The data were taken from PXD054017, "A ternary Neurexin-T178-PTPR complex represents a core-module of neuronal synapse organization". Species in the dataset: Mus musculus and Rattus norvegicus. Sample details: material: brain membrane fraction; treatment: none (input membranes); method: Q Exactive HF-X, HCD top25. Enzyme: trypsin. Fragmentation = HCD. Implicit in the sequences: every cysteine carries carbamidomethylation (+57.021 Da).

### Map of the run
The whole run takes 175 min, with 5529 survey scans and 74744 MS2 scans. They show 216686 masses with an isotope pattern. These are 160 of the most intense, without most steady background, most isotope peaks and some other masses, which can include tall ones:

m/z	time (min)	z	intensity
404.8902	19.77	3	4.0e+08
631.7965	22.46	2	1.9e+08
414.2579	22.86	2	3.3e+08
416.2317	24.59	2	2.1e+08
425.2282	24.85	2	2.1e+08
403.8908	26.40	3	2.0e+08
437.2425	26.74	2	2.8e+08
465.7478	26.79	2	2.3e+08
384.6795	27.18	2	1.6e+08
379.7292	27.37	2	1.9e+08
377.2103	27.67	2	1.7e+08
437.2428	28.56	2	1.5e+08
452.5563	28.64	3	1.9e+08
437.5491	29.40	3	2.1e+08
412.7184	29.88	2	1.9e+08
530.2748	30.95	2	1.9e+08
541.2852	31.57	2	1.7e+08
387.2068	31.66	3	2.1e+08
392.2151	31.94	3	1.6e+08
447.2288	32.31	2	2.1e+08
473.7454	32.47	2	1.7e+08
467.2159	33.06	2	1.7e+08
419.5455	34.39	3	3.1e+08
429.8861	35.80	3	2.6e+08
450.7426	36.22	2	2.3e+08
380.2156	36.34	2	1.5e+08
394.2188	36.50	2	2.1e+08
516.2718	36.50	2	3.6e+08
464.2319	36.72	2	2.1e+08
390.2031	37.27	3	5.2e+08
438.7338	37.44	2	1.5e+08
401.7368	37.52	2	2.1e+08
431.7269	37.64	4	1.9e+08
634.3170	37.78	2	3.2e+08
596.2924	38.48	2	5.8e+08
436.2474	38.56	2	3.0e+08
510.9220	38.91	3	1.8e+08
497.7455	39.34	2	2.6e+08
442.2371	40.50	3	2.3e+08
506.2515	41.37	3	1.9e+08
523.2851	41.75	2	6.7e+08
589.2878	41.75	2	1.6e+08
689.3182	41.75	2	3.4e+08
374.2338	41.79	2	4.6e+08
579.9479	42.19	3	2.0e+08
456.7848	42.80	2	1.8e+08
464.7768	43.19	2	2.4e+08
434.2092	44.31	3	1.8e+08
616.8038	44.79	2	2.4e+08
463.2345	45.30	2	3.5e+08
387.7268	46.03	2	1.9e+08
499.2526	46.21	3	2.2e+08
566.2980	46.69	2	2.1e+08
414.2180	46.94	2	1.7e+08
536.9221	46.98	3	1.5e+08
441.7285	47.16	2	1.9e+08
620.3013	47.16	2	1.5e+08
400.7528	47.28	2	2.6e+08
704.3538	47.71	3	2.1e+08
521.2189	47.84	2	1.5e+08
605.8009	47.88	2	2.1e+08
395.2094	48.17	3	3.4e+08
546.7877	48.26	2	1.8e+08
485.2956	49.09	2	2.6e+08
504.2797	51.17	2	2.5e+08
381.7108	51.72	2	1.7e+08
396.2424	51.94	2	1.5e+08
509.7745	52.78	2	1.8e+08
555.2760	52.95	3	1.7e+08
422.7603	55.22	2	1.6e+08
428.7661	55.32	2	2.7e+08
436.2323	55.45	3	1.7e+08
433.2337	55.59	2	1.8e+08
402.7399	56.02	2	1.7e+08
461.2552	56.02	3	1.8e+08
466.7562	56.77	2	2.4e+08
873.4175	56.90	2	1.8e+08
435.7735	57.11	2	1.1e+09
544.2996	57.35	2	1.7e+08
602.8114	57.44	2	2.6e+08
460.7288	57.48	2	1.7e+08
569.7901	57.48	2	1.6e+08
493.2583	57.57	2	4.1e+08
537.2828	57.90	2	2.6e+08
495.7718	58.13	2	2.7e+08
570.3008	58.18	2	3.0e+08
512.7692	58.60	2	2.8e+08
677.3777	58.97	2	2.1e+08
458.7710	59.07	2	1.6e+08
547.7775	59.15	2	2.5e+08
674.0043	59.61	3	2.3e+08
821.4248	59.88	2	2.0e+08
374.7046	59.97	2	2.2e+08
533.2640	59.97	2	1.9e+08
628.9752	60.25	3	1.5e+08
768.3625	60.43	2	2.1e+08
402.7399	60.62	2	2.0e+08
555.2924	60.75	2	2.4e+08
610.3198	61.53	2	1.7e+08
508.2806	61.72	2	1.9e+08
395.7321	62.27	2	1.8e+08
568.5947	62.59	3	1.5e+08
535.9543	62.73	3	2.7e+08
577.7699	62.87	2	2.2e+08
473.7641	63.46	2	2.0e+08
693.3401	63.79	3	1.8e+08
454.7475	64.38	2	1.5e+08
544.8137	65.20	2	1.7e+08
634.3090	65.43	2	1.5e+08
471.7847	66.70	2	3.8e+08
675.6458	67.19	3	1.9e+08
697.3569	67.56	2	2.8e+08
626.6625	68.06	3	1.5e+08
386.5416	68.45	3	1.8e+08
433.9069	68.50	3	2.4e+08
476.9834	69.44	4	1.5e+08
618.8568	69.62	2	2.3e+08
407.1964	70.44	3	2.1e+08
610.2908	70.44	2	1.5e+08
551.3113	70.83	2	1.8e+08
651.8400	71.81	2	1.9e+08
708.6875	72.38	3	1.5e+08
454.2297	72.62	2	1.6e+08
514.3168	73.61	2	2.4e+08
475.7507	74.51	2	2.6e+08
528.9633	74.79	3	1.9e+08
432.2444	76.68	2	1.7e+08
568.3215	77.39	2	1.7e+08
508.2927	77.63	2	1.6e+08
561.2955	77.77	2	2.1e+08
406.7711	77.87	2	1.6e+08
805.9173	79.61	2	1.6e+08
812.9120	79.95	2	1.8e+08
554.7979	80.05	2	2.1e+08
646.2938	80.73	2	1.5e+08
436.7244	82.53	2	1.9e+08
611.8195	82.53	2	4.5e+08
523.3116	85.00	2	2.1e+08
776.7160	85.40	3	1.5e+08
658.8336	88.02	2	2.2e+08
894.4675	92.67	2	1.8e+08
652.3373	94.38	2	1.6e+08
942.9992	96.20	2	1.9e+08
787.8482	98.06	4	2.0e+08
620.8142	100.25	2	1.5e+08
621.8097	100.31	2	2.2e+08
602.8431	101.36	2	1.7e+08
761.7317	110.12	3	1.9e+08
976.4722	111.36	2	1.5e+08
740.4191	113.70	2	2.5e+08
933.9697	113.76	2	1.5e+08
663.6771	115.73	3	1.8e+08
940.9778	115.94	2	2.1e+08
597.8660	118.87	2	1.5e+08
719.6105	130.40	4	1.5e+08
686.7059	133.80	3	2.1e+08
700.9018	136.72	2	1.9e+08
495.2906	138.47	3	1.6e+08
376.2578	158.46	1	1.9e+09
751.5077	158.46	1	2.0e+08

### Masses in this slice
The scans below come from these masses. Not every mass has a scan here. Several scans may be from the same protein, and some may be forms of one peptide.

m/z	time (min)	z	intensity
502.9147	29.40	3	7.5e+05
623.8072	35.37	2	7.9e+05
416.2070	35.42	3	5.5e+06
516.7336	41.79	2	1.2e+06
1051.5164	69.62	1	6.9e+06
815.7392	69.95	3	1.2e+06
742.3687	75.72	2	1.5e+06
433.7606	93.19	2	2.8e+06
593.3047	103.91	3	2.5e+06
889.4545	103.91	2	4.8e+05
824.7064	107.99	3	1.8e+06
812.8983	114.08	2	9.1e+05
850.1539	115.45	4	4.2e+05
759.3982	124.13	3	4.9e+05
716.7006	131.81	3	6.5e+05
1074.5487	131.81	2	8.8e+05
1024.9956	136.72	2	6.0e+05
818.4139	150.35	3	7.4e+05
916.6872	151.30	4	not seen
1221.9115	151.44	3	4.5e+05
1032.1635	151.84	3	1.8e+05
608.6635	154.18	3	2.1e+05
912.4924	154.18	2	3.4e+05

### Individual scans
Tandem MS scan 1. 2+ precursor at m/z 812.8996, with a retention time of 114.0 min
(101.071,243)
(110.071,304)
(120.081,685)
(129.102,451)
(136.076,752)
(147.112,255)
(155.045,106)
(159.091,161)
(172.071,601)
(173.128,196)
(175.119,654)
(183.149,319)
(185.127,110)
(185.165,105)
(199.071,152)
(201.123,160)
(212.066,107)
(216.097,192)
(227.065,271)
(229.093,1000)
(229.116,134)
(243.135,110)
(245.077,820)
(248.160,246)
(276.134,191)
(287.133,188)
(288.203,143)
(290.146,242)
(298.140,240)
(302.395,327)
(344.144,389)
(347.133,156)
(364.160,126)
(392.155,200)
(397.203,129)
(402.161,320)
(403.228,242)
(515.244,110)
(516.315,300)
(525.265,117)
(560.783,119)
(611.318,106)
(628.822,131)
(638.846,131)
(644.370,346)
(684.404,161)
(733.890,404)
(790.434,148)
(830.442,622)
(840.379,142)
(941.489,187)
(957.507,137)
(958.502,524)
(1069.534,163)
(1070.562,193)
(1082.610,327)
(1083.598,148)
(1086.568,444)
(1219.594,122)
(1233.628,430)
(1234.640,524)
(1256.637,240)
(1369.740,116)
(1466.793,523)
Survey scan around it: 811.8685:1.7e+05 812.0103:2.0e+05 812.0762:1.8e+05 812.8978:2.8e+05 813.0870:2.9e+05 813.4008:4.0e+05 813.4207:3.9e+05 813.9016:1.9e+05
Interpreted peaks: 175.119 [y1 +R] | 290.146 [y2 +D] | 403.228 [y3 +L] | 516.315 [y4 +L] | 644.370 [y5 +Q] | 830.442 [y6 +W] | 958.502 [y7 +Q] | 1086.568 [y8 +Q] | 1233.628 [y9 +F] | 172.071 [b2 +NG] | 229.093 [b3 +G] | 392.155 [b4 +Y] | 941.489 [y7-NH3] | 1069.534 [y8-NH3] | 155.045 [b2-NH3] | 212.066 [b3-NH3] | 364.160 [a4] | 201.123 [LD-CO internal] | 229.116 [LD internal] | 276.134 [FQ internal] | 101.071 [imm. Q] | 120.081 [imm. F] | 136.076 [imm. Y] | 159.091 [imm. W] | 1234.640 [y9 isotope]
Peptide candidates: {"NGGYFQQWQLLDR": "very strong"}
From: Disheveled-associated activator of morphogenesis 2 (Daam2, Q80U19)

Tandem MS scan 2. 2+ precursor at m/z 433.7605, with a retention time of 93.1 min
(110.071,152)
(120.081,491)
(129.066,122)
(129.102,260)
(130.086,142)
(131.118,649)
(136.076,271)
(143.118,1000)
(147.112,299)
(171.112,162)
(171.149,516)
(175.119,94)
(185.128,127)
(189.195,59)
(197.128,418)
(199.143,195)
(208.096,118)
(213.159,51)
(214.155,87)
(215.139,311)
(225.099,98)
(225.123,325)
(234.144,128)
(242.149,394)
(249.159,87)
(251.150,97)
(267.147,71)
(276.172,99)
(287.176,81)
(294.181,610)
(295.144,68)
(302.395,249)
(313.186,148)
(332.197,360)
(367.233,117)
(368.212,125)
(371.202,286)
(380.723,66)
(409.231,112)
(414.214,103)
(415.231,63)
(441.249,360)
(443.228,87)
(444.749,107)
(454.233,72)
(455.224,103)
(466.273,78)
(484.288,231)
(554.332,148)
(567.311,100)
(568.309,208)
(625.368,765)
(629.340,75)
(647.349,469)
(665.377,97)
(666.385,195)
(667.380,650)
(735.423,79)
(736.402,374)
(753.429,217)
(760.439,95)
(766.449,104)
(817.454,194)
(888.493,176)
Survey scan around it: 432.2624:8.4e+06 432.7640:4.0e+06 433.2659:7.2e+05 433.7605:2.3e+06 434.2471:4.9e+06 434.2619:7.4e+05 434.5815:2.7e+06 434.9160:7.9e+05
Interpreted peaks: 147.112 [y1 +K] | 294.181 [y2 +F] | 441.249 [y3 +F] | 554.332 [y4 +L] | 625.368 [y5 +A] | 753.429 [y6 +Q] | 242.149 [b2 +LQ] | 313.186 [b3 +A] | 129.102 [y1-H2O] | 130.086 [y1-NH3] | 276.172 [y2-H2O] | 736.402 [y6-NH3] | 225.123 [b2-NH3] | 214.155 [a2] | 332.197 [ALF internal] | 120.081 [imm. F]
Peptide candidates: {"LQALFFK": "strong"}
From: Disheveled-associated activator of morphogenesis 2 (Daam2, Q80U19)

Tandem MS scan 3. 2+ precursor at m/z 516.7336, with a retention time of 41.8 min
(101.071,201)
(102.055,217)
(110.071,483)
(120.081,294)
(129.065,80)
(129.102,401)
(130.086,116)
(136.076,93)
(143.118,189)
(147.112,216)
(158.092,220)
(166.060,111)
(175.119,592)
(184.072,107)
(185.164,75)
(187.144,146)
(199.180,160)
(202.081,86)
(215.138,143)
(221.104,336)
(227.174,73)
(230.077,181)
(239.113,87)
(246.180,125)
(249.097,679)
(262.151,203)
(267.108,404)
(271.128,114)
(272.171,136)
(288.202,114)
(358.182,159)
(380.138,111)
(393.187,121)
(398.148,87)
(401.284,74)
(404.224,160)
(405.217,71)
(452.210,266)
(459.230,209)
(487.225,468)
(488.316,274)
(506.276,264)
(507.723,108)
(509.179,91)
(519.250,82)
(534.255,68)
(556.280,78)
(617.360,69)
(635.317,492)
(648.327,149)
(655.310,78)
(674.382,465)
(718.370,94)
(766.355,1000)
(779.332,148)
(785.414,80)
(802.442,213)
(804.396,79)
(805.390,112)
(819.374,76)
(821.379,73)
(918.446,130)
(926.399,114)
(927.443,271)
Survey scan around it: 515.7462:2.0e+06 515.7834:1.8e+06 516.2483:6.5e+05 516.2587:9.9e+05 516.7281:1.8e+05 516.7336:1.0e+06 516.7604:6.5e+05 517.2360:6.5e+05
Interpreted peaks: 175.119 [y1 +R] | 262.151 [y2 +S] | 393.187 [y3 +M] | 506.276 [y4 +L] | 635.317 [y5 +E] | 766.355 [y6 +M] | 452.210 [y7++ +H] | 267.108 [b2 +EH] | 398.148 [b3 +M] | 158.092 [y1-NH3] | 249.097 [b2-H2O] | 380.138 [b3-H2O] | 509.179 [b4-H2O] | 102.055 [a1] | 239.113 [a2] | 507.723 [precursor-H2O++] | 110.071 [imm. H]
Peptide candidates: {"EHMELMSR": "very strong"}
From: Disheveled-associated activator of morphogenesis 2 (Daam2, Q80U19)

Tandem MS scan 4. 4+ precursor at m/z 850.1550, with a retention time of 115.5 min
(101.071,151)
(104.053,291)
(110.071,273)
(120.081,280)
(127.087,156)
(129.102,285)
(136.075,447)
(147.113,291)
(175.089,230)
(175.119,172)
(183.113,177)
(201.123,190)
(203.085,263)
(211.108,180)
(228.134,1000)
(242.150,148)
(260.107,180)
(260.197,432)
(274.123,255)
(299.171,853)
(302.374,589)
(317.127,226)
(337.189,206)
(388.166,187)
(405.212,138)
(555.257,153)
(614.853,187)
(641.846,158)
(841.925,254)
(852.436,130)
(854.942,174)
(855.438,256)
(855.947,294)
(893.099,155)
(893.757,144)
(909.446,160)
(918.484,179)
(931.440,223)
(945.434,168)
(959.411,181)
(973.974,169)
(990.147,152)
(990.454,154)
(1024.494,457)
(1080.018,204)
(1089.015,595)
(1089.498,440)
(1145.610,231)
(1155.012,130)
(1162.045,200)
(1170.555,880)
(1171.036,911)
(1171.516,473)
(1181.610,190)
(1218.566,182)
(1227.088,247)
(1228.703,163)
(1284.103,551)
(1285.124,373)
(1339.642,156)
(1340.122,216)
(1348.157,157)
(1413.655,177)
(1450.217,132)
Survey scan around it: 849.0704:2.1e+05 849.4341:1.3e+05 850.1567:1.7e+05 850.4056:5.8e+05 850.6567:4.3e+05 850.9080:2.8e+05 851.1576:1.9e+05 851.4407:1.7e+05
Interpreted peaks: 147.113 [y1 +K] | 260.197 [y2 +L] | 1228.703 [y10] | 614.853 [y10++] | 909.446 [y15++] | 973.974 [y16++ +E] | 1024.494 [y17++ +T] | 1089.015 [y18++ +E] | 1170.555 [y19++ +Y] | 1227.088 [y20++ +L] | 1284.103 [y21++ +N] | 1348.157 [y22++ +Q] | 1413.655 [y23++ +M] | 990.147 [y25+++ +AA] | 228.134 [b2 +IN] | 299.171 [b3 +A] | 945.434 [b9] | 129.102 [y1-H2O] | 1080.018 [y18-H2O++] | 1162.045 [y19-NH3++] | 211.108 [b2-NH3] | 555.257 [b6-NH3] | 175.089 [AM-CO internal] | 203.085 [AM internal] | 260.107 [MQ internal] | 274.123 [AMA internal] | 317.127 [NAM internal] | 388.166 [NAMA internal] | 101.071 [imm. Q] | 104.053 [imm. M] | 136.075 [imm. Y] | 1089.498 [y18++ isotope]
Peptide candidates: {"INAMAAMQNLYETEDEETDKRNQVVEDLK": "very strong"}
From: Disheveled-associated activator of morphogenesis 2 (Daam2, Q80U19)

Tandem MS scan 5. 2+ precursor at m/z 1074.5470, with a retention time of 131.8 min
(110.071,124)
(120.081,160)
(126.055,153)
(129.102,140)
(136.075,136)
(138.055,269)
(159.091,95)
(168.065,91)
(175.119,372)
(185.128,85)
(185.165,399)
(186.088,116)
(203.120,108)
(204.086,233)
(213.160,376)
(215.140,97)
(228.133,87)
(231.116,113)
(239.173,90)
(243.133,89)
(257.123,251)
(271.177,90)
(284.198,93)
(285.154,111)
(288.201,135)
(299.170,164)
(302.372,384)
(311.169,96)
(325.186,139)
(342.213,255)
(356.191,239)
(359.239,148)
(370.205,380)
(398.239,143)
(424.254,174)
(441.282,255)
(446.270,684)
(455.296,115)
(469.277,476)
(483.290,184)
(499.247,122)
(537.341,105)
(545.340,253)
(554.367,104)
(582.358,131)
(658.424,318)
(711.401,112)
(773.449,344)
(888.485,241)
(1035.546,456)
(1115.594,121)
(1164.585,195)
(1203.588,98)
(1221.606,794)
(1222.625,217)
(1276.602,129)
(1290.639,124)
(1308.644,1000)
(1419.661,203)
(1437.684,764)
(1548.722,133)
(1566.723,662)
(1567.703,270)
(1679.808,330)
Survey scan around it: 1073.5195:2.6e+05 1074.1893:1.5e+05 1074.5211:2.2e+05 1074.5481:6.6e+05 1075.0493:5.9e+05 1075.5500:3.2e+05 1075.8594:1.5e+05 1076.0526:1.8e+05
Interpreted peaks: 175.119 [y1 +R] | 288.201 [y2 +L] | 359.239 [y3 +A] | 446.270 [y4 +S] | 545.340 [y5 +V] | 658.424 [y6 +L] | 773.449 [y7 +D] | 888.485 [y8 +D] | 1035.546 [y9 +F] | 1164.585 [y10 +E] | 1221.606 [y11 +G] | 1308.644 [y12 +S] | 1437.684 [y13 +E] | 1566.723 [y14 +E] | 1679.808 [y15 +L] | 213.160 [b2 +VL] | 284.198 [b3 +A] | 398.239 [b5 +GG] | 469.277 [b6 +A] | 582.358 [b7 +L] | 711.401 [b8 +E] | 271.177 [y2-NH3] | 342.213 [y3-NH3] | 1203.588 [y11-H2O] | 1290.639 [y12-H2O] | 1419.661 [y13-H2O] | 1548.722 [y14-H2O] | 185.165 [a2] | 441.282 [a6] | 554.367 [a7] | 185.128 [LA internal] | 186.088 [AGG internal] | 215.140 [LE-CO internal] | 243.133 [LE internal] | 257.123 [AGGA internal] | 299.170 [LAGG internal] | 120.081 [imm. F] | 1222.625 [y11 isotope] | 1567.703 [y14 isotope]
Peptide candidates: {"VLAGGALEESGEFDDLVSALR": "very strong"}
From: Disheveled-associated activator of morphogenesis 2 (Daam2, Q80U19)

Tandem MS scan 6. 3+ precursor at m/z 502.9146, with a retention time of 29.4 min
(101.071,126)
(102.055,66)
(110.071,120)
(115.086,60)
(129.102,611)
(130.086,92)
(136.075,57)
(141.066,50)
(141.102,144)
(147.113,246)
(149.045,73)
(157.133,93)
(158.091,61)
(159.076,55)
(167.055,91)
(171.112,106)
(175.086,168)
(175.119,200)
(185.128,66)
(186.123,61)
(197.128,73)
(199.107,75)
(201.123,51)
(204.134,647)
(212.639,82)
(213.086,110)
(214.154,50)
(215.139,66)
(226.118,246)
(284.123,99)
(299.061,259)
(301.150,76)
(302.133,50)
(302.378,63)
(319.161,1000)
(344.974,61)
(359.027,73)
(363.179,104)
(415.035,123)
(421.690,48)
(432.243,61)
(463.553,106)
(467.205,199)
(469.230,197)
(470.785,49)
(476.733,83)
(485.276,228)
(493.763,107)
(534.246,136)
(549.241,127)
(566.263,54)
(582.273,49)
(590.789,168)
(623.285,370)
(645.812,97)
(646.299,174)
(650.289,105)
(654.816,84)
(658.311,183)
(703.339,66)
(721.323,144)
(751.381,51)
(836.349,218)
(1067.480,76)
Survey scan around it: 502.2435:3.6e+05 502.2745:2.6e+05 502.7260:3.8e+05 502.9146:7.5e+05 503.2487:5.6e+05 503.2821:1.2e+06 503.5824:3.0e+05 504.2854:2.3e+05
Interpreted peaks: 175.119 [y1 +R] | 566.263 [y4 +NNY] | 623.285 [y5 +G] | 751.381 [y6 +K] | 476.733 [y8++ +SN] | 1067.480 [y9 +D] | 534.246 [y9++] | 590.789 [y10++ +I] | 654.816 [y11++ +Q] | 703.339 [y12++ +P] | 469.230 [y12+++] | 199.107 [b2 +TP] | 158.091 [y1-NH3] | 549.241 [y4-NH3] | 582.273 [y10-NH3++] | 645.812 [y11-H2O++] | 646.299 [y11-NH3++] | 171.112 [a2] | 101.071 [imm. Q] | 136.075 [imm. Y]
Peptide candidates: {"TPQIDSNKGNNYR": "very strong"}
From: Inositol 1,4,5-trisphosphate-gated calcium channel ITPR2 (Itpr2, Q9Z329)

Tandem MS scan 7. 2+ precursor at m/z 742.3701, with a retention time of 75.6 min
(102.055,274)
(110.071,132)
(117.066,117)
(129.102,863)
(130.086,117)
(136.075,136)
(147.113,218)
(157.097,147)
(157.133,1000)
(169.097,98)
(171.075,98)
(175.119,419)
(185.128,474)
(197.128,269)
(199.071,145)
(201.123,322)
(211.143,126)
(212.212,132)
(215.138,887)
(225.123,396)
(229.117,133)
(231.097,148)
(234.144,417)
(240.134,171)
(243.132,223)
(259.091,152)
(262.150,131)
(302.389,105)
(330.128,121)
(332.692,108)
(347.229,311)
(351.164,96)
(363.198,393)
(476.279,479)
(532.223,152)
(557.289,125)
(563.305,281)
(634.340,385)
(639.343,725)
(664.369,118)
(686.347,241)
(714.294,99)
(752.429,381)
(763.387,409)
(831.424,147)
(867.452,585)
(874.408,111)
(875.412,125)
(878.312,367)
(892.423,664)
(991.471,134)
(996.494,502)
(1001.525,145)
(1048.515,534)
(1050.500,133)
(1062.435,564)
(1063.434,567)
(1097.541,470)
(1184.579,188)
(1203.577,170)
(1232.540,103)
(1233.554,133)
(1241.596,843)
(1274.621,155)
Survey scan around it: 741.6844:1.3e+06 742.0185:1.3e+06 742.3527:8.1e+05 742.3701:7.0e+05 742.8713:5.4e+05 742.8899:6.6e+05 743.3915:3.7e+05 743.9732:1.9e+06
Interpreted peaks: 175.119 [y1 +R] | 262.150 [y2 +S] | 363.198 [y3 +T] | 476.279 [y4 +I] | 639.343 [y5 +Y] | 752.429 [y6 +I] | 867.452 [y7 +D] | 996.494 [y8 +E] | 1097.541 [y9 +T] | 1184.579 [y10 +S] | 1241.596 [y11 +G] | 243.132 [b2 +EL] | 225.123 [b2-H2O] | 714.294 [b7-H2O] | 102.055 [a1] | 215.138 [a2] | 136.075 [imm. Y]
Peptide candidates: {"ELGSTEDIYITSR": "very strong"}
From: Disheveled-associated activator of morphogenesis 2 (Daam2, Q80U19)

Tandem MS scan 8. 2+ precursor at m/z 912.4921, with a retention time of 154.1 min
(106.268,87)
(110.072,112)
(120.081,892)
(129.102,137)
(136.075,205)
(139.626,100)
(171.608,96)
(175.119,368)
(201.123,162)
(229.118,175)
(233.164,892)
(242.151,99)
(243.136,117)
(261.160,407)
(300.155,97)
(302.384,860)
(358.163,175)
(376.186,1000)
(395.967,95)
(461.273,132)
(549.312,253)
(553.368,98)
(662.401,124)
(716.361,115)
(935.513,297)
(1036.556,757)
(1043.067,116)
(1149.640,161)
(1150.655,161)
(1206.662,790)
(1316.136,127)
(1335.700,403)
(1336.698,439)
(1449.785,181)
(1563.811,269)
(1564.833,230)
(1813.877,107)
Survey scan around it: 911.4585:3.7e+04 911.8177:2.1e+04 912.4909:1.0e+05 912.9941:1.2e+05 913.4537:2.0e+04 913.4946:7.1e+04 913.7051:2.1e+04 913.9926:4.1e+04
Interpreted peaks: 175.119 [y1 +R] | 549.312 [y4 +NFL] | 662.401 [y5 +L] | 935.513 [y7 +CL] | 1036.556 [y8 +T] | 1149.640 [y9 +L] | 1206.662 [y10 +G] | 1335.700 [y11 +E] | 1563.811 [y13 +DL] | 261.160 [b2 +FI] | 376.186 [b3 +D] | 233.164 [a2] | 201.123 [ID-CO internal] | 229.118 [ID internal] | 243.136 [LE internal] | 300.155 [LEG internal] | 358.163 [DLE internal] | 120.081 [imm. F] | 1150.655 [y9 isotope] | 1336.698 [y11 isotope] | 1564.833 [y13 isotope]
Peptide candidates: {"FIDLEGLTCLLNFLR": "very strong"}
From: Disheveled-associated activator of morphogenesis 2 (Daam2, Q80U19)

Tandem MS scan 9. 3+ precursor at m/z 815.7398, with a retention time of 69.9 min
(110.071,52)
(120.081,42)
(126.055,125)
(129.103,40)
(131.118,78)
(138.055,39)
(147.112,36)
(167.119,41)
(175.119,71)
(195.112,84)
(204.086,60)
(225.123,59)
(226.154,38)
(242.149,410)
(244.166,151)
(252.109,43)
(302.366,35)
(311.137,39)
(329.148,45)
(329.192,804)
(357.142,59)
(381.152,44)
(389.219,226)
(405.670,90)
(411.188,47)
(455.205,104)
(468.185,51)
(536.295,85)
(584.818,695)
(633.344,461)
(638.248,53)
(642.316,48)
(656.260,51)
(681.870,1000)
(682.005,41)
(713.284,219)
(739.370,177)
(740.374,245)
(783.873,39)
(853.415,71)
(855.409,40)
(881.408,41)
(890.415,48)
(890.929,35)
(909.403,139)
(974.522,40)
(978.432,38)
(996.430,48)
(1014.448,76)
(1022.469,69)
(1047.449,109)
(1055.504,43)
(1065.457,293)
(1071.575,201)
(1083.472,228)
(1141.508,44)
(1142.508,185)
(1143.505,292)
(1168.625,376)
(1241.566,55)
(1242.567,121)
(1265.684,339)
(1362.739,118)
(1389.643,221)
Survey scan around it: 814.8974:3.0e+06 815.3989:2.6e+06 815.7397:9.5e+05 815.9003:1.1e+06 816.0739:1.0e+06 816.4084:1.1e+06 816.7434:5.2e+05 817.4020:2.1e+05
Interpreted peaks: 175.119 [y1 +R] | 974.522 [y10] | 1071.575 [y11 +P] | 536.295 [y11++] | 1168.625 [y12 +P] | 584.818 [y12++] | 1265.684 [y13 +P] | 633.344 [y13++] | 1362.739 [y14 +P] | 681.870 [y14++] | 252.109 [b2 +HN] | 381.152 [b3 +E] | 468.185 [b4 +S] | 656.260 [b6 +ST] | 713.284 [b7 +G] | 357.142 [b7++] | 405.670 [b8++ +P] | 909.403 [b9 +V] | 455.205 [b9++] | 996.430 [b10 +S] | 1083.472 [b11 +S] | 638.248 [b6-H2O] | 978.432 [b10-H2O] | 1065.457 [b11-H2O] | 881.408 [a9] | 167.119 [PP-CO internal] | 195.112 [PP internal] | 389.219 [PPPP internal] | 110.071 [imm. H]
Peptide candidates: {"HNESSTGPVSSPPPPGGPLTLSSSR": "very strong"}
From: Disheveled-associated activator of morphogenesis 2 (Daam2, Q80U19)

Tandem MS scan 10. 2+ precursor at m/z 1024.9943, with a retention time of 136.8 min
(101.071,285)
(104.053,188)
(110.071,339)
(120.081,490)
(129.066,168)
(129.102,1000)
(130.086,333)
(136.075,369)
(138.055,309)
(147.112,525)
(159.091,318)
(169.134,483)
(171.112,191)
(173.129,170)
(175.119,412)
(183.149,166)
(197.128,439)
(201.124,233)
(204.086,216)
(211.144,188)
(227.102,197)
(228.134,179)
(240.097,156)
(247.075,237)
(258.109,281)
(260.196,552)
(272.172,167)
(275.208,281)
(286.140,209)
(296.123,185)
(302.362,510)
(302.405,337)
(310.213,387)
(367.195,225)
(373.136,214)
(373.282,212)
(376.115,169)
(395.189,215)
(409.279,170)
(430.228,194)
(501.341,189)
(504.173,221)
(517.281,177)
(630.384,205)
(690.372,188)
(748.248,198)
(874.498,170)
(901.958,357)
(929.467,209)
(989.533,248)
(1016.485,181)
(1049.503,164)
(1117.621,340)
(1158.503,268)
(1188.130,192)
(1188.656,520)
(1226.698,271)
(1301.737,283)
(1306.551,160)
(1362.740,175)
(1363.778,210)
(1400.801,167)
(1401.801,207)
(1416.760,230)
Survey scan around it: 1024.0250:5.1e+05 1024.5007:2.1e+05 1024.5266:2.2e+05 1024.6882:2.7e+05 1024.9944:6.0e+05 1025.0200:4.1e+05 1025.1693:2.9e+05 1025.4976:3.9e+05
Interpreted peaks: 147.112 [y1 +K] | 260.196 [y2 +L] | 373.282 [y3 +L] | 501.341 [y4 +Q] | 630.384 [y5 +E] | 874.498 [y7 +ML] | 989.533 [y8 +D] | 1117.621 [y9 +K] | 1188.656 [y10 +A] | 1301.737 [y11 +L] | 1416.760 [y12 +D] | 901.958 [y15++ +EQE] | 247.075 [b2 +MD] | 376.115 [b3 +E] | 504.173 [b4 +Q] | 748.248 [b6 +ED] | 1306.551 [b11] | 129.102 [y1-H2O] | 130.086 [y1-NH3] | 1016.485 [precursor-NH3++] | 373.136 [DEQ internal] | 101.071 [imm. Q] | 104.053 [imm. M]
Peptide candidates: {"MDEQEDLAKDMLEQLLK": "very strong"}
From: Disheveled-associated activator of morphogenesis 2 (Daam2, Q80U19)

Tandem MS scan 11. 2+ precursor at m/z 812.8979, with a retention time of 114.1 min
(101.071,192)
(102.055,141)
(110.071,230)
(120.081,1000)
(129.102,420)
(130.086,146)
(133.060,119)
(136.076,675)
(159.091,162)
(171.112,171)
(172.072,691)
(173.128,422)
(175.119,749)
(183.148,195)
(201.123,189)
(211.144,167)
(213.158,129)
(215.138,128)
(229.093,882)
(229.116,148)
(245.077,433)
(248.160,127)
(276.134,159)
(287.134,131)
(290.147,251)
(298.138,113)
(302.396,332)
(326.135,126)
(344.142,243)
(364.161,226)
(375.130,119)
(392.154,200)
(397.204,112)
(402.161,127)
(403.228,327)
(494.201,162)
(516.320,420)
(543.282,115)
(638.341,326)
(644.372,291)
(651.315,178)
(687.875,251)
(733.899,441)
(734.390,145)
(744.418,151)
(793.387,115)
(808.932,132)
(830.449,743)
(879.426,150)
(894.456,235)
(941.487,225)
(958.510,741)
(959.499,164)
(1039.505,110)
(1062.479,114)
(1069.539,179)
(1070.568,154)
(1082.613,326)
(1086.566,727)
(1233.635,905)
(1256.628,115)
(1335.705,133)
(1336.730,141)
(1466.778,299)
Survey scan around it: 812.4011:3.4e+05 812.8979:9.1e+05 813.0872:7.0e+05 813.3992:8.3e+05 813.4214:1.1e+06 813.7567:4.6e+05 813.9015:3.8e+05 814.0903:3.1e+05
Same precursor as scan 1 and at about the same time. Recurring here: that scan's y2, y3, y4, y5, y6, y7, y8 and y9.
Interpreted peaks: 175.119 [y1 +R] | 290.147 [y2 +D] | 403.228 [y3 +L] | 516.320 [y4 +L] | 644.372 [y5 +Q] | 830.449 [y6 +W] | 958.510 [y7 +Q] | 1086.566 [y8 +Q] | 1233.635 [y9 +F] | 172.072 [b2 +NG] | 229.093 [b3 +G] | 392.154 [b4 +Y] | 941.487 [y7-NH3] | 1069.539 [y8-NH3] | 375.130 [b4-NH3] | 364.161 [a4] | 201.123 [LD-CO internal] | 229.116 [LD internal] | 276.134 [FQ internal] | 101.071 [imm. Q] | 120.081 [imm. F] | 136.076 [imm. Y] | 159.091 [imm. W] | 959.499 [y7 isotope]
Peptide candidates: {"NGGYFQQWQLLDR": "very strong"}
From: Disheveled-associated activator of morphogenesis 2 (Daam2, Q80U19)

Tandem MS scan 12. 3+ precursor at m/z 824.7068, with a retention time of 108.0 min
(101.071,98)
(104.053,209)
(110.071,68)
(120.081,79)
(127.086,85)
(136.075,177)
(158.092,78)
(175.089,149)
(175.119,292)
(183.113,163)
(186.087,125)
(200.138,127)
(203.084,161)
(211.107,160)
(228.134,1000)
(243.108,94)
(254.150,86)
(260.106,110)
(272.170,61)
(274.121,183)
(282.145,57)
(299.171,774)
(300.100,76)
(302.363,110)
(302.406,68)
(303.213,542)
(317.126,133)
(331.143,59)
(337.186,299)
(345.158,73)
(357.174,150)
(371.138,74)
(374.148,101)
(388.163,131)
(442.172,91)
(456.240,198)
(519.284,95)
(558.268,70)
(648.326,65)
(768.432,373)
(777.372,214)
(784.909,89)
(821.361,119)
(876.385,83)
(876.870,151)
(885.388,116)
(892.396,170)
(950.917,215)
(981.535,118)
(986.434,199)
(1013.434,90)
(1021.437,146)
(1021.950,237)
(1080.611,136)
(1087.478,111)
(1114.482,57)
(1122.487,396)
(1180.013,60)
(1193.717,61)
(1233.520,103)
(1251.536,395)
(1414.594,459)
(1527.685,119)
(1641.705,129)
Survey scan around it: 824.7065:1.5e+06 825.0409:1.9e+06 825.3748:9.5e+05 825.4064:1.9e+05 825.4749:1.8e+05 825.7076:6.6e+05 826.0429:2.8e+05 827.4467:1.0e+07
Compared with scan 4, this peptide measures about 925.49 Da lighter. Shared peaks include scan 4's b2 and b3. Shifted by that mass, divided by the ion's charge: scan 4's y10 to 303.213 (y2 here), y21++ to 821.361 (y13++ here), y23++ to 950.917 (y15++ here).
Interpreted peaks: 175.119 [y1 +R] | 303.213 [y2 +K] | 519.284 [y4 +TD] | 648.326 [y5 +E] | 777.372 [y6 +E] | 892.396 [y7 +D] | 1021.437 [y8 +E] | 1122.487 [y9 +T] | 1251.536 [y10 +E] | 1414.594 [y11 +Y] | 1527.685 [y12 +L] | 1641.705 [y13 +N] | 821.361 [y13++] | 885.388 [y14++ +Q] | 950.917 [y15++ +M] | 986.434 [y16++ +A] | 1021.950 [y17++ +A] | 1087.478 [y18++ +M] | 1180.013 [y20++ +NA] | 228.134 [b2 +IN] | 299.171 [b3 +A] | 158.092 [y1-NH3] | 1233.520 [y10-H2O] | 876.385 [y14-H2O++] | 876.870 [y14-NH3++] | 1013.434 [y17-NH3++] | 1114.482 [y19-NH3++] | 211.107 [b2-NH3] | 282.145 [b3-NH3] | 200.138 [a2] | 175.089 [AM-CO internal] | 186.087 [NA internal] | 203.084 [AM internal] | 243.108 [QN internal] | 260.106 [MQ internal] | 274.121 [AMA internal] | 317.126 [NAM internal] | 331.143 [AMQ internal] | 345.158 [AMAA internal] | 374.148 [MQN internal] | 388.163 [NAMA internal] | 101.071 [imm. Q] | 104.053 [imm. M] | 136.075 [imm. Y]
Peptide candidates: {"INAMAAMQNLYETEDEETDKR": "very strong"}
From: Disheveled-associated activator of morphogenesis 2 (Daam2, Q80U19)

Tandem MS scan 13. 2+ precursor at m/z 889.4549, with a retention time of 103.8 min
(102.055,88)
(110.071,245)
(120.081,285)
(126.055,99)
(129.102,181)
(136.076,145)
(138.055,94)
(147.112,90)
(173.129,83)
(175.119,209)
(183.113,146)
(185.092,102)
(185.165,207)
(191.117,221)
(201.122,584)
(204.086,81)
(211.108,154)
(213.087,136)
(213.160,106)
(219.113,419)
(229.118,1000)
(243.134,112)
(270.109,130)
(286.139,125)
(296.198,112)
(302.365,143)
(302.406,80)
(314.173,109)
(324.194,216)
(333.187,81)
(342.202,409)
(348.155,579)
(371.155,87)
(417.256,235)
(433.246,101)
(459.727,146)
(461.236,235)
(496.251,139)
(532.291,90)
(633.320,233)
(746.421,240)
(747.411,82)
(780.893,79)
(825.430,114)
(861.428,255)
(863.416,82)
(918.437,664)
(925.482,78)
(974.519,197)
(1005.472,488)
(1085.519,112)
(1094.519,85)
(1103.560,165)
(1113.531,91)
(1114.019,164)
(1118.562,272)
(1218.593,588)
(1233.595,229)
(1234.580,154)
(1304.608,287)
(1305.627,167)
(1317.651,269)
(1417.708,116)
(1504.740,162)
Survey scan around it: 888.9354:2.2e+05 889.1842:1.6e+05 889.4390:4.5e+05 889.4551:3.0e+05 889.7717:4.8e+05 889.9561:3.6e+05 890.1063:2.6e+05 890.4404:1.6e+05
Interpreted peaks: 175.119 [y1 +R] | 417.256 [y3 +KN] | 532.291 [y4 +D] | 633.320 [y5 +T] | 746.421 [y6 +L] | 861.428 [y7 +D] | 974.519 [y8 +L] | 1103.560 [y9 +E] | 1218.593 [y10 +D] | 1317.651 [y11 +V] | 219.113 [b2 +FA] | 348.155 [b3 +E] | 461.236 [b4 +L] | 191.117 [a2] | 433.246 [a4] | 314.173 [AEL internal] | 102.055 [imm. E] | 120.081 [imm. F]
Peptide candidates: {"FAELVDELDLTDKNR": "very strong"}
From: Disheveled-associated activator of morphogenesis 2 (Daam2, Q80U19)
Looks chimeric with: EVIVGPDTTSYSLADLSPSTHYSAR, charge 3, m/z 889.44; its peaks: 229.118 [b2] | 333.187 [y3] | 342.202 [b3] | 496.251 [y4] | 918.437 [y8] | 1005.472 [y9] | 1118.562 [y10] | 1233.595 [y11] | 1304.608 [y12] | 1417.708 [y13] | 1504.740 [y14]

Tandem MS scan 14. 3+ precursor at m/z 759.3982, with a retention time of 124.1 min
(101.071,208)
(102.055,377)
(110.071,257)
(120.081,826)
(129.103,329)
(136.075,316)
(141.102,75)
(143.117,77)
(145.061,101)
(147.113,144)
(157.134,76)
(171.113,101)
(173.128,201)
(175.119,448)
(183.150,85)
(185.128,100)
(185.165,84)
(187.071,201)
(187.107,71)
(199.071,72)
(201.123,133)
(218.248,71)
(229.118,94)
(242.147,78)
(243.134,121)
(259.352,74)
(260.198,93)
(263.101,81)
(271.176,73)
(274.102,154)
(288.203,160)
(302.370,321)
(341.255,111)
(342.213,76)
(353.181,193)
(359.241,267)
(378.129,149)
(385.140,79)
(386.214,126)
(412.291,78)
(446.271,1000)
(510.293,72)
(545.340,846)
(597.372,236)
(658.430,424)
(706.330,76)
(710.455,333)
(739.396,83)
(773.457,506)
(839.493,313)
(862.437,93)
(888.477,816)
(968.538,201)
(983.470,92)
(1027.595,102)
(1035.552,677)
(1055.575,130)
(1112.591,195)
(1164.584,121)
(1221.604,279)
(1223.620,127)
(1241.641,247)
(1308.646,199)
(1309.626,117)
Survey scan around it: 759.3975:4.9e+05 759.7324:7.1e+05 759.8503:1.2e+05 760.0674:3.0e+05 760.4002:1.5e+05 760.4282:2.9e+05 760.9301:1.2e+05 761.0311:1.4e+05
Compared with scan 5, the neutral mass is about 128.09 Da heavier. Shared peaks include scan 5's y5, y6, y7, y8, y9, y10, y11 and y12. Shifted by that mass: that scan's b2 to 341.255 (b3 here), b3 to 412.291 (b4 here), b6 to 597.372 (b7 here), b7 to 710.455 (b8 here), b8 to 839.493 (b9 here).
Interpreted peaks: 175.119 [y1 +R] | 288.203 [y2 +L] | 359.241 [y3 +A] | 446.271 [y4 +S] | 545.340 [y5 +V] | 658.430 [y6 +L] | 773.457 [y7 +D] | 888.477 [y8 +D] | 1035.552 [y9 +F] | 1164.584 [y10 +E] | 1221.604 [y11 +G] | 1308.646 [y12 +S] | 341.255 [b3 +KVL] | 412.291 [b4 +A] | 597.372 [b7 +GGA] | 710.455 [b8 +L] | 839.493 [b9 +E] | 968.538 [b10 +E] | 1055.575 [b11 +S] | 1112.591 [b12 +G] | 1241.641 [b13 +E] | 271.176 [y2-NH3] | 342.213 [y3-NH3] | 1223.620 [b13-H2O] | 145.061 [SG internal] | 157.134 [LA-CO internal] | 185.128 [LA internal] | 187.071 [GE internal] | 187.107 [VS internal] | 201.123 [DL-CO internal] | 229.118 [DL internal] | 242.147 [LAG internal] | 243.134 [LE internal] | 263.101 [FD internal] | 274.102 [ESG internal] | 378.129 [FDD internal] | 102.055 [imm. E] | 120.081 [imm. F]
Peptide candidates: {"KVLAGGALEESGEFDDLVSALR": "very strong"}
From: Disheveled-associated activator of morphogenesis 2 (Daam2, Q80U19)

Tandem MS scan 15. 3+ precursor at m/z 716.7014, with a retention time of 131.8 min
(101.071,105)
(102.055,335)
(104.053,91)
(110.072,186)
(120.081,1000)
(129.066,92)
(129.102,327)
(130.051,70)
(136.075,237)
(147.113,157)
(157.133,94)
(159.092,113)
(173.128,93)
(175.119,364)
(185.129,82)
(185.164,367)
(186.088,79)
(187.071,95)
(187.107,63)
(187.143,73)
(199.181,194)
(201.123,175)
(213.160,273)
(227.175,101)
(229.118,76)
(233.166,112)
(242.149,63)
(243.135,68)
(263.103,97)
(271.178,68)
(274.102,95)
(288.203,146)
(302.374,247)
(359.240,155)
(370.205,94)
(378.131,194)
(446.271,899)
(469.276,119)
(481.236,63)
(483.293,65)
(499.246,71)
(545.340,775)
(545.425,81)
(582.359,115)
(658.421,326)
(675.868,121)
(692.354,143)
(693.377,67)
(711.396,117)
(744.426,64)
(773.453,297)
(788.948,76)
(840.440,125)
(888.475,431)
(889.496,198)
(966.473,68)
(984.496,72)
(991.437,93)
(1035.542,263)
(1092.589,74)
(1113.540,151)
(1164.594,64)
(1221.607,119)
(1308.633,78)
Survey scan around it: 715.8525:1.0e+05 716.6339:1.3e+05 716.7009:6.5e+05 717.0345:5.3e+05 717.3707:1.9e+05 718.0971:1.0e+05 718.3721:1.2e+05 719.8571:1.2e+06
Same neutral mass as scan 5, in a different charge state and at about the same time. Recurring here: that scan's y5, y6, y7, y8, y9, y10, y11 and y12.
Interpreted peaks: 175.119 [y1 +R] | 288.203 [y2 +L] | 359.240 [y3 +A] | 446.271 [y4 +S] | 545.340 [y5 +V] | 658.421 [y6 +L] | 773.453 [y7 +D] | 888.475 [y8 +D] | 1035.542 [y9 +F] | 1164.594 [y10 +E] | 1221.607 [y11 +G] | 1308.633 [y12 +S] | 213.160 [b2 +VL] | 469.276 [b6] | 582.359 [b7 +L] | 711.396 [b8 +E] | 840.440 [b9 +E] | 984.496 [b11 +SG] | 1113.540 [b12 +E] | 271.178 [y2-NH3] | 185.164 [a2] | 101.071 [AG-CO internal] | 129.066 [AG internal] | 157.133 [LA-CO internal] | 185.129 [LA internal] | 186.088 [AGG internal] | 187.071 [GE internal] | 187.107 [VS internal] | 201.123 [DL-CO internal] | 229.118 [DL internal] | 242.149 [LAG internal] | 243.135 [LE internal] | 263.103 [FD internal] | 274.102 [ESG internal] | 378.131 [FDD internal] | 102.055 [imm. E] | 120.081 [imm. F]
Peptide candidates: {"VLAGGALEESGEFDDLVSALR": "very strong"}
From: Disheveled-associated activator of morphogenesis 2 (Daam2, Q80U19)

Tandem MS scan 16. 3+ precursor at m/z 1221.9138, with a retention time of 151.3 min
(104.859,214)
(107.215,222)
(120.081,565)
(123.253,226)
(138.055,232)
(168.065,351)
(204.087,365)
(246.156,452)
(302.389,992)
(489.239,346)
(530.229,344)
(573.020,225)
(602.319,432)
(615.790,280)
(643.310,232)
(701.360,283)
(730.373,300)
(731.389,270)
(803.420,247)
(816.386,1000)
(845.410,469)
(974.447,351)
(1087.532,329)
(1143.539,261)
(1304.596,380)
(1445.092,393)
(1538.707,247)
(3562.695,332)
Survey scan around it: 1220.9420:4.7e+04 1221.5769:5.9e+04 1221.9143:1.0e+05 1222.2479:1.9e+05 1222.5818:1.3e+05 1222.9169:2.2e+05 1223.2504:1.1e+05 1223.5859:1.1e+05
Interpreted peaks: 246.156 [y2 +AR] | 489.239 [y4 +NE] | 602.319 [y5 +L] | 730.373 [y6 +Q] | 845.410 [y7 +D] | 974.447 [y8 +E] | 1087.532 [y9 +L] | 816.386 [b7] | 1143.539 [b10 +PVM] | 615.790 [b11++ +S] | 643.310 [y11-H2O++] | 1538.707 [y27-H2O++] | 530.229 [PVMSD internal] | 701.360 [PNDKFV internal] | 120.081 [imm. F] | 731.389 [y6 isotope]
Peptide candidates: {"DPNDKFVPVMSDFITVSSFSFSELEDQLNEAR": "strong"}
From: Disheveled-associated activator of morphogenesis 2 (Daam2, Q80U19)

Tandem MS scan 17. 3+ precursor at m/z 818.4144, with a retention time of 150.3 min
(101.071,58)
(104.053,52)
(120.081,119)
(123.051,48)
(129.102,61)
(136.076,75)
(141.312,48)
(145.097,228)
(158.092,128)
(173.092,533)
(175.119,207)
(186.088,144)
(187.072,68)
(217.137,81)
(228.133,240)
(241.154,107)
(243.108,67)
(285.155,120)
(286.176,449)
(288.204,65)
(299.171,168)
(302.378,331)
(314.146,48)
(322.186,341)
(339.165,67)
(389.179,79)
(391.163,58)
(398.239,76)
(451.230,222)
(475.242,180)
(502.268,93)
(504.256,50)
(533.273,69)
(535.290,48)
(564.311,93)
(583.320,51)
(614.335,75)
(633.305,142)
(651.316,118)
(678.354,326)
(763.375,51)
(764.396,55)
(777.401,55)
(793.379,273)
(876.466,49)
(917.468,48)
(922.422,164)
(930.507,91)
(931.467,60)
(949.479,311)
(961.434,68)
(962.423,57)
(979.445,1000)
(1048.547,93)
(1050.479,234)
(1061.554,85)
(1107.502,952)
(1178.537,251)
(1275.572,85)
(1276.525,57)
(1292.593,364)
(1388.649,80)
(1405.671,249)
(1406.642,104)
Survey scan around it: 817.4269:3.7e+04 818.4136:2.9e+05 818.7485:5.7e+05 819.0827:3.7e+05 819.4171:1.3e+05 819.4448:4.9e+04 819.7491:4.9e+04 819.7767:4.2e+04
Interpreted peaks: 175.119 [y1 +R] | 322.186 [y2 +F] | 451.230 [y3 +E] | 564.311 [y4 +L] | 678.354 [y5 +N] | 793.379 [y6 +D] | 922.422 [y7 +E] | 979.445 [y8 +G] | 1050.479 [y9 +A] | 1107.502 [y10 +G] | 1178.537 [y11 +A] | 1292.593 [y12 +N] | 1405.671 [y13 +L] | 173.092 [b2 +TA] | 286.176 [b3 +I] | 651.316 [b6 +MSF] | 764.396 [b7 +I] | 949.479 [b9 +NA] | 1048.547 [b10 +V] | 158.092 [y1-NH3] | 961.434 [y8-H2O] | 962.423 [y8-NH3] | 1275.572 [y12-NH3] | 1388.649 [y13-NH3] | 633.305 [b6-H2O] | 931.467 [b9-H2O] | 145.097 [a2] | 186.088 [NA internal] | 187.072 [GE internal] | 228.133 [IN internal] | 243.108 [NAG internal] | 285.155 [NAV internal] | 299.171 [INA internal] | 314.146 [NAGA internal] | 398.239 [INAV internal] | 104.053 [imm. M] | 120.081 [imm. F]
Peptide candidates: {"TAIMSFINAVLNAGAGEDNLEFR": "strong"}
From: Disheveled-associated activator of morphogenesis 2 (Daam2, Q80U19)

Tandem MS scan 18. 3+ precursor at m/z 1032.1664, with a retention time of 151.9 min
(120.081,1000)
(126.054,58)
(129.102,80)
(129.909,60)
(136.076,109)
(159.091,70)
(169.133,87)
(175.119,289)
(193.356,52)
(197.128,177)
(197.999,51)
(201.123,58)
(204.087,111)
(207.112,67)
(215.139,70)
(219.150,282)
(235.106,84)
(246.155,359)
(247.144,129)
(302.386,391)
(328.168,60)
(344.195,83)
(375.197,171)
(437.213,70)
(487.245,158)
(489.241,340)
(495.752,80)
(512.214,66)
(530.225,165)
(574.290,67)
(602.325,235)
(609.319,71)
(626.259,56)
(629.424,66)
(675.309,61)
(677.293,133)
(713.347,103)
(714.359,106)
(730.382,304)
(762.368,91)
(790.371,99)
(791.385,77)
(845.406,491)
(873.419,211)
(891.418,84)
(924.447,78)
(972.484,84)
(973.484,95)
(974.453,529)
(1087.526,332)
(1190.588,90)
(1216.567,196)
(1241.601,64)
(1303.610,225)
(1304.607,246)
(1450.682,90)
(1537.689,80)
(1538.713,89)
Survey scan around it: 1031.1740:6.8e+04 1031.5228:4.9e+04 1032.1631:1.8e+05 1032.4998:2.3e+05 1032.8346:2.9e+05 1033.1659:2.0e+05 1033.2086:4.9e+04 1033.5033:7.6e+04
Relative to scan 16, the neutral mass is about 569.24 Da lighter. Recurring here: that scan's y2, y4, y5, y6, y7, y8 and y9. Moved by the same mass: scan 16's b7 to 247.144 (b2 here).
Interpreted peaks: 175.119 [y1 +R] | 246.155 [y2 +A] | 375.197 [y3 +E] | 489.241 [y4 +N] | 602.325 [y5 +L] | 730.382 [y6 +Q] | 845.406 [y7 +D] | 974.453 [y8 +E] | 1087.526 [y9 +L] | 1216.567 [y10 +E] | 1303.610 [y11 +S] | 1450.682 [y12 +F] | 1537.689 [y13 +S] | 247.144 [b2 +FV] | 344.195 [b3 +P] | 713.347 [y6-NH3] | 219.150 [a2] | 169.133 [VP-CO internal] | 197.128 [VP internal] | 201.123 [TV internal] | 207.112 [SF-CO internal] | 215.139 [IT internal] | 235.106 [SF internal] | 328.168 [PVM internal] | 530.225 [PVMSD internal] | 677.293 [PVMSDF internal] | 120.081 [imm. F] | 1304.607 [y11 isotope] | 1538.713 [y13 isotope]
Peptide candidates: {"FVPVMSDFITVSSFSFSELEDQLNEAR": "very strong"}
From: Disheveled-associated activator of morphogenesis 2 (Daam2, Q80U19)

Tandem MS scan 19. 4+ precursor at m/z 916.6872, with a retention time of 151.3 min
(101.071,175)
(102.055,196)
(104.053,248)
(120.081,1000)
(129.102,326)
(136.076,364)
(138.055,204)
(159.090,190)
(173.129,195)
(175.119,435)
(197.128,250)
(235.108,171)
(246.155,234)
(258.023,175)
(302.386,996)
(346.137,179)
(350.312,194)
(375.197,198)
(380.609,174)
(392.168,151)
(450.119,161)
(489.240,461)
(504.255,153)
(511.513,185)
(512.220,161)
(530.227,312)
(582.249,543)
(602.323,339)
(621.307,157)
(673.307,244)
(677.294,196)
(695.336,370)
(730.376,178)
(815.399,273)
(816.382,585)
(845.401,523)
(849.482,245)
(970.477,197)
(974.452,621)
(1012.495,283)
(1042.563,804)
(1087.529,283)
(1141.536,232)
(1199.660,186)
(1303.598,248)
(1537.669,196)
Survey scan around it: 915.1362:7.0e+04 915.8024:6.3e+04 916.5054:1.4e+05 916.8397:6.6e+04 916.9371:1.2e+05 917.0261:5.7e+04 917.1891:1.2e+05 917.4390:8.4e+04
The same neutral mass as scan 16, at another charge and at about the same time. Recurring here: that scan's b7, y2, y4, y5, y6, y7, y8 and y9.
Interpreted peaks: 175.119 [y1 +R] | 246.155 [y2 +A] | 375.197 [y3 +E] | 489.240 [y4 +N] | 602.323 [y5 +L] | 730.376 [y6 +Q] | 845.401 [y7 +D] | 974.452 [y8 +E] | 1087.529 [y9 +L] | 1303.598 [y11 +SE] | 1537.669 [y13 +SF] | 816.382 [b7] | 1012.495 [b9 +PV] | 673.307 [b12++ +MSD] | 197.128 [VP internal] | 235.108 [SF internal] | 530.227 [PVMSD internal] | 677.294 [PVMSDF internal] | 101.071 [imm. Q] | 102.055 [imm. E] | 104.053 [imm. M] | 120.081 [imm. F]
Peptide candidates: {"DPNDKFVPVMSDFITVSSFSFSELEDQLNEAR": "strong"}
From: Disheveled-associated activator of morphogenesis 2 (Daam2, Q80U19)

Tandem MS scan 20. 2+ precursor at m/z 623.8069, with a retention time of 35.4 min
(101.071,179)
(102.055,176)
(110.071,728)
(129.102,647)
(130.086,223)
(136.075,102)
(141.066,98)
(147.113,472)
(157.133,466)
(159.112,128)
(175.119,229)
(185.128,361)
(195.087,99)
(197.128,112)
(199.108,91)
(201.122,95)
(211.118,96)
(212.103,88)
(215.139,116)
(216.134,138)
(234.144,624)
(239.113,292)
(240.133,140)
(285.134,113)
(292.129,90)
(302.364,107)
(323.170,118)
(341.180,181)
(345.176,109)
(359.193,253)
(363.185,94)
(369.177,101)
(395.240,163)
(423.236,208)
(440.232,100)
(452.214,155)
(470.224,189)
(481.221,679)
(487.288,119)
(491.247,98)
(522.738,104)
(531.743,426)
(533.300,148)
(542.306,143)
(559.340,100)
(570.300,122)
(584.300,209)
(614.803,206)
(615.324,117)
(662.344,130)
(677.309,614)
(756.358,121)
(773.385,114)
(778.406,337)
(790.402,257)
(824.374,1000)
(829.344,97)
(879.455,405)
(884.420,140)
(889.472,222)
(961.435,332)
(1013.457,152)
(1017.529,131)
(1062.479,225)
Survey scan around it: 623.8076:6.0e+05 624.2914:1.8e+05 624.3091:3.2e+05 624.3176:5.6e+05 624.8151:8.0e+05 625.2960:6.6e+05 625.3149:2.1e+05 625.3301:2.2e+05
Interpreted peaks: 147.113 [y1 +K] | 234.144 [y2 +S] | 363.185 [y3 +E] | 491.247 [y4 +Q] | 677.309 [y6 +GE] | 824.374 [y7 +F] | 961.435 [y8 +H] | 481.221 [y8++] | 1062.479 [y9 +T] | 531.743 [y9++] | 185.128 [b2 +AL] | 423.236 [b4 +TH] | 570.300 [b5 +F] | 756.358 [b7 +GE] | 884.420 [b8 +Q] | 1013.457 [b9 +E] | 129.102 [y1-H2O] | 130.086 [y1-NH3] | 216.134 [y2-H2O] | 345.176 [y3-H2O] | 522.738 [y9-H2O++] | 157.133 [a2] | 395.240 [a4] | 542.306 [a5] | 614.803 [precursor-H2O++] | 197.128 [LT-H2O internal] | 211.118 [TH-CO internal] | 215.139 [LT internal] | 239.113 [TH internal] | 285.134 [HF internal] | 101.071 [imm. Q] | 102.055 [imm. E] | 110.071 [imm. H]
Peptide candidates: {"ALTHFGEQESK": "very strong"}
From: Disheveled-associated activator of morphogenesis 2 (Daam2, Q80U19)

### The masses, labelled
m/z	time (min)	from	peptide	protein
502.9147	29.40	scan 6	TPQIDSNKGNNYR	Itpr2
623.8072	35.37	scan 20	ALTHFGEQESK	Daam2
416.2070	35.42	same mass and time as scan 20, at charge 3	ALTHFGEQESK	Daam2
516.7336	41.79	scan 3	EHMELMSR	Daam2
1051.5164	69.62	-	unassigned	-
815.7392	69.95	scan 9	HNESSTGPVSSPPPPGGPLTLSSSR	Daam2
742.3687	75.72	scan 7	ELGSTEDIYITSR	Daam2
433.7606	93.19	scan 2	LQALFFK	Daam2
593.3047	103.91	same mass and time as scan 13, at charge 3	FAELVDELDLTDKNR	Daam2
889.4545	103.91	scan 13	FAELVDELDLTDKNR	Daam2
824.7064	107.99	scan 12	INAMAAMQNLYETEDEETDKR	Daam2
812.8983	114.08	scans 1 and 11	NGGYFQQWQLLDR	Daam2
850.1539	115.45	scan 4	INAMAAMQNLYETEDEETDKRNQVVEDLK	Daam2
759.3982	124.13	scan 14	KVLAGGALEESGEFDDLVSALR	Daam2
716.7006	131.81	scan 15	VLAGGALEESGEFDDLVSALR	Daam2
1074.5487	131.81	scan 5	VLAGGALEESGEFDDLVSALR	Daam2
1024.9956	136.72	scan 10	MDEQEDLAKDMLEQLLK	Daam2
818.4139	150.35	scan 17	TAIMSFINAVLNAGAGEDNLEFR	Daam2
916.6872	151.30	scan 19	DPNDKFVPVMSDFITVSSFSFSELEDQLNEAR	Daam2
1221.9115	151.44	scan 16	DPNDKFVPVMSDFITVSSFSFSELEDQLNEAR	Daam2
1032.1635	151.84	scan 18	FVPVMSDFITVSSFSFSELEDQLNEAR	Daam2
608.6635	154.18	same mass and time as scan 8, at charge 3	FIDLEGLTCLLNFLR	Daam2
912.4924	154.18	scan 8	FIDLEGLTCLLNFLR	Daam2

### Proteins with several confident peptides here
- Scans 1, 2, 3, 4, 5, 7, 8, 9, 10, 11, 12, 13, 14, 15, 16, 17, 18, 19 and 20: 16 peptides of Disheveled-associated activator of morphogenesis 2 (Daam2, Q80U19). These scans cover residues 52-66, 106-134, 148-162, 275-297, 391-403, 454-461, 511-535, 701-713, 750-766, 807-813, 952-983, 989-999 and 1057-1078 of its 1115 residues.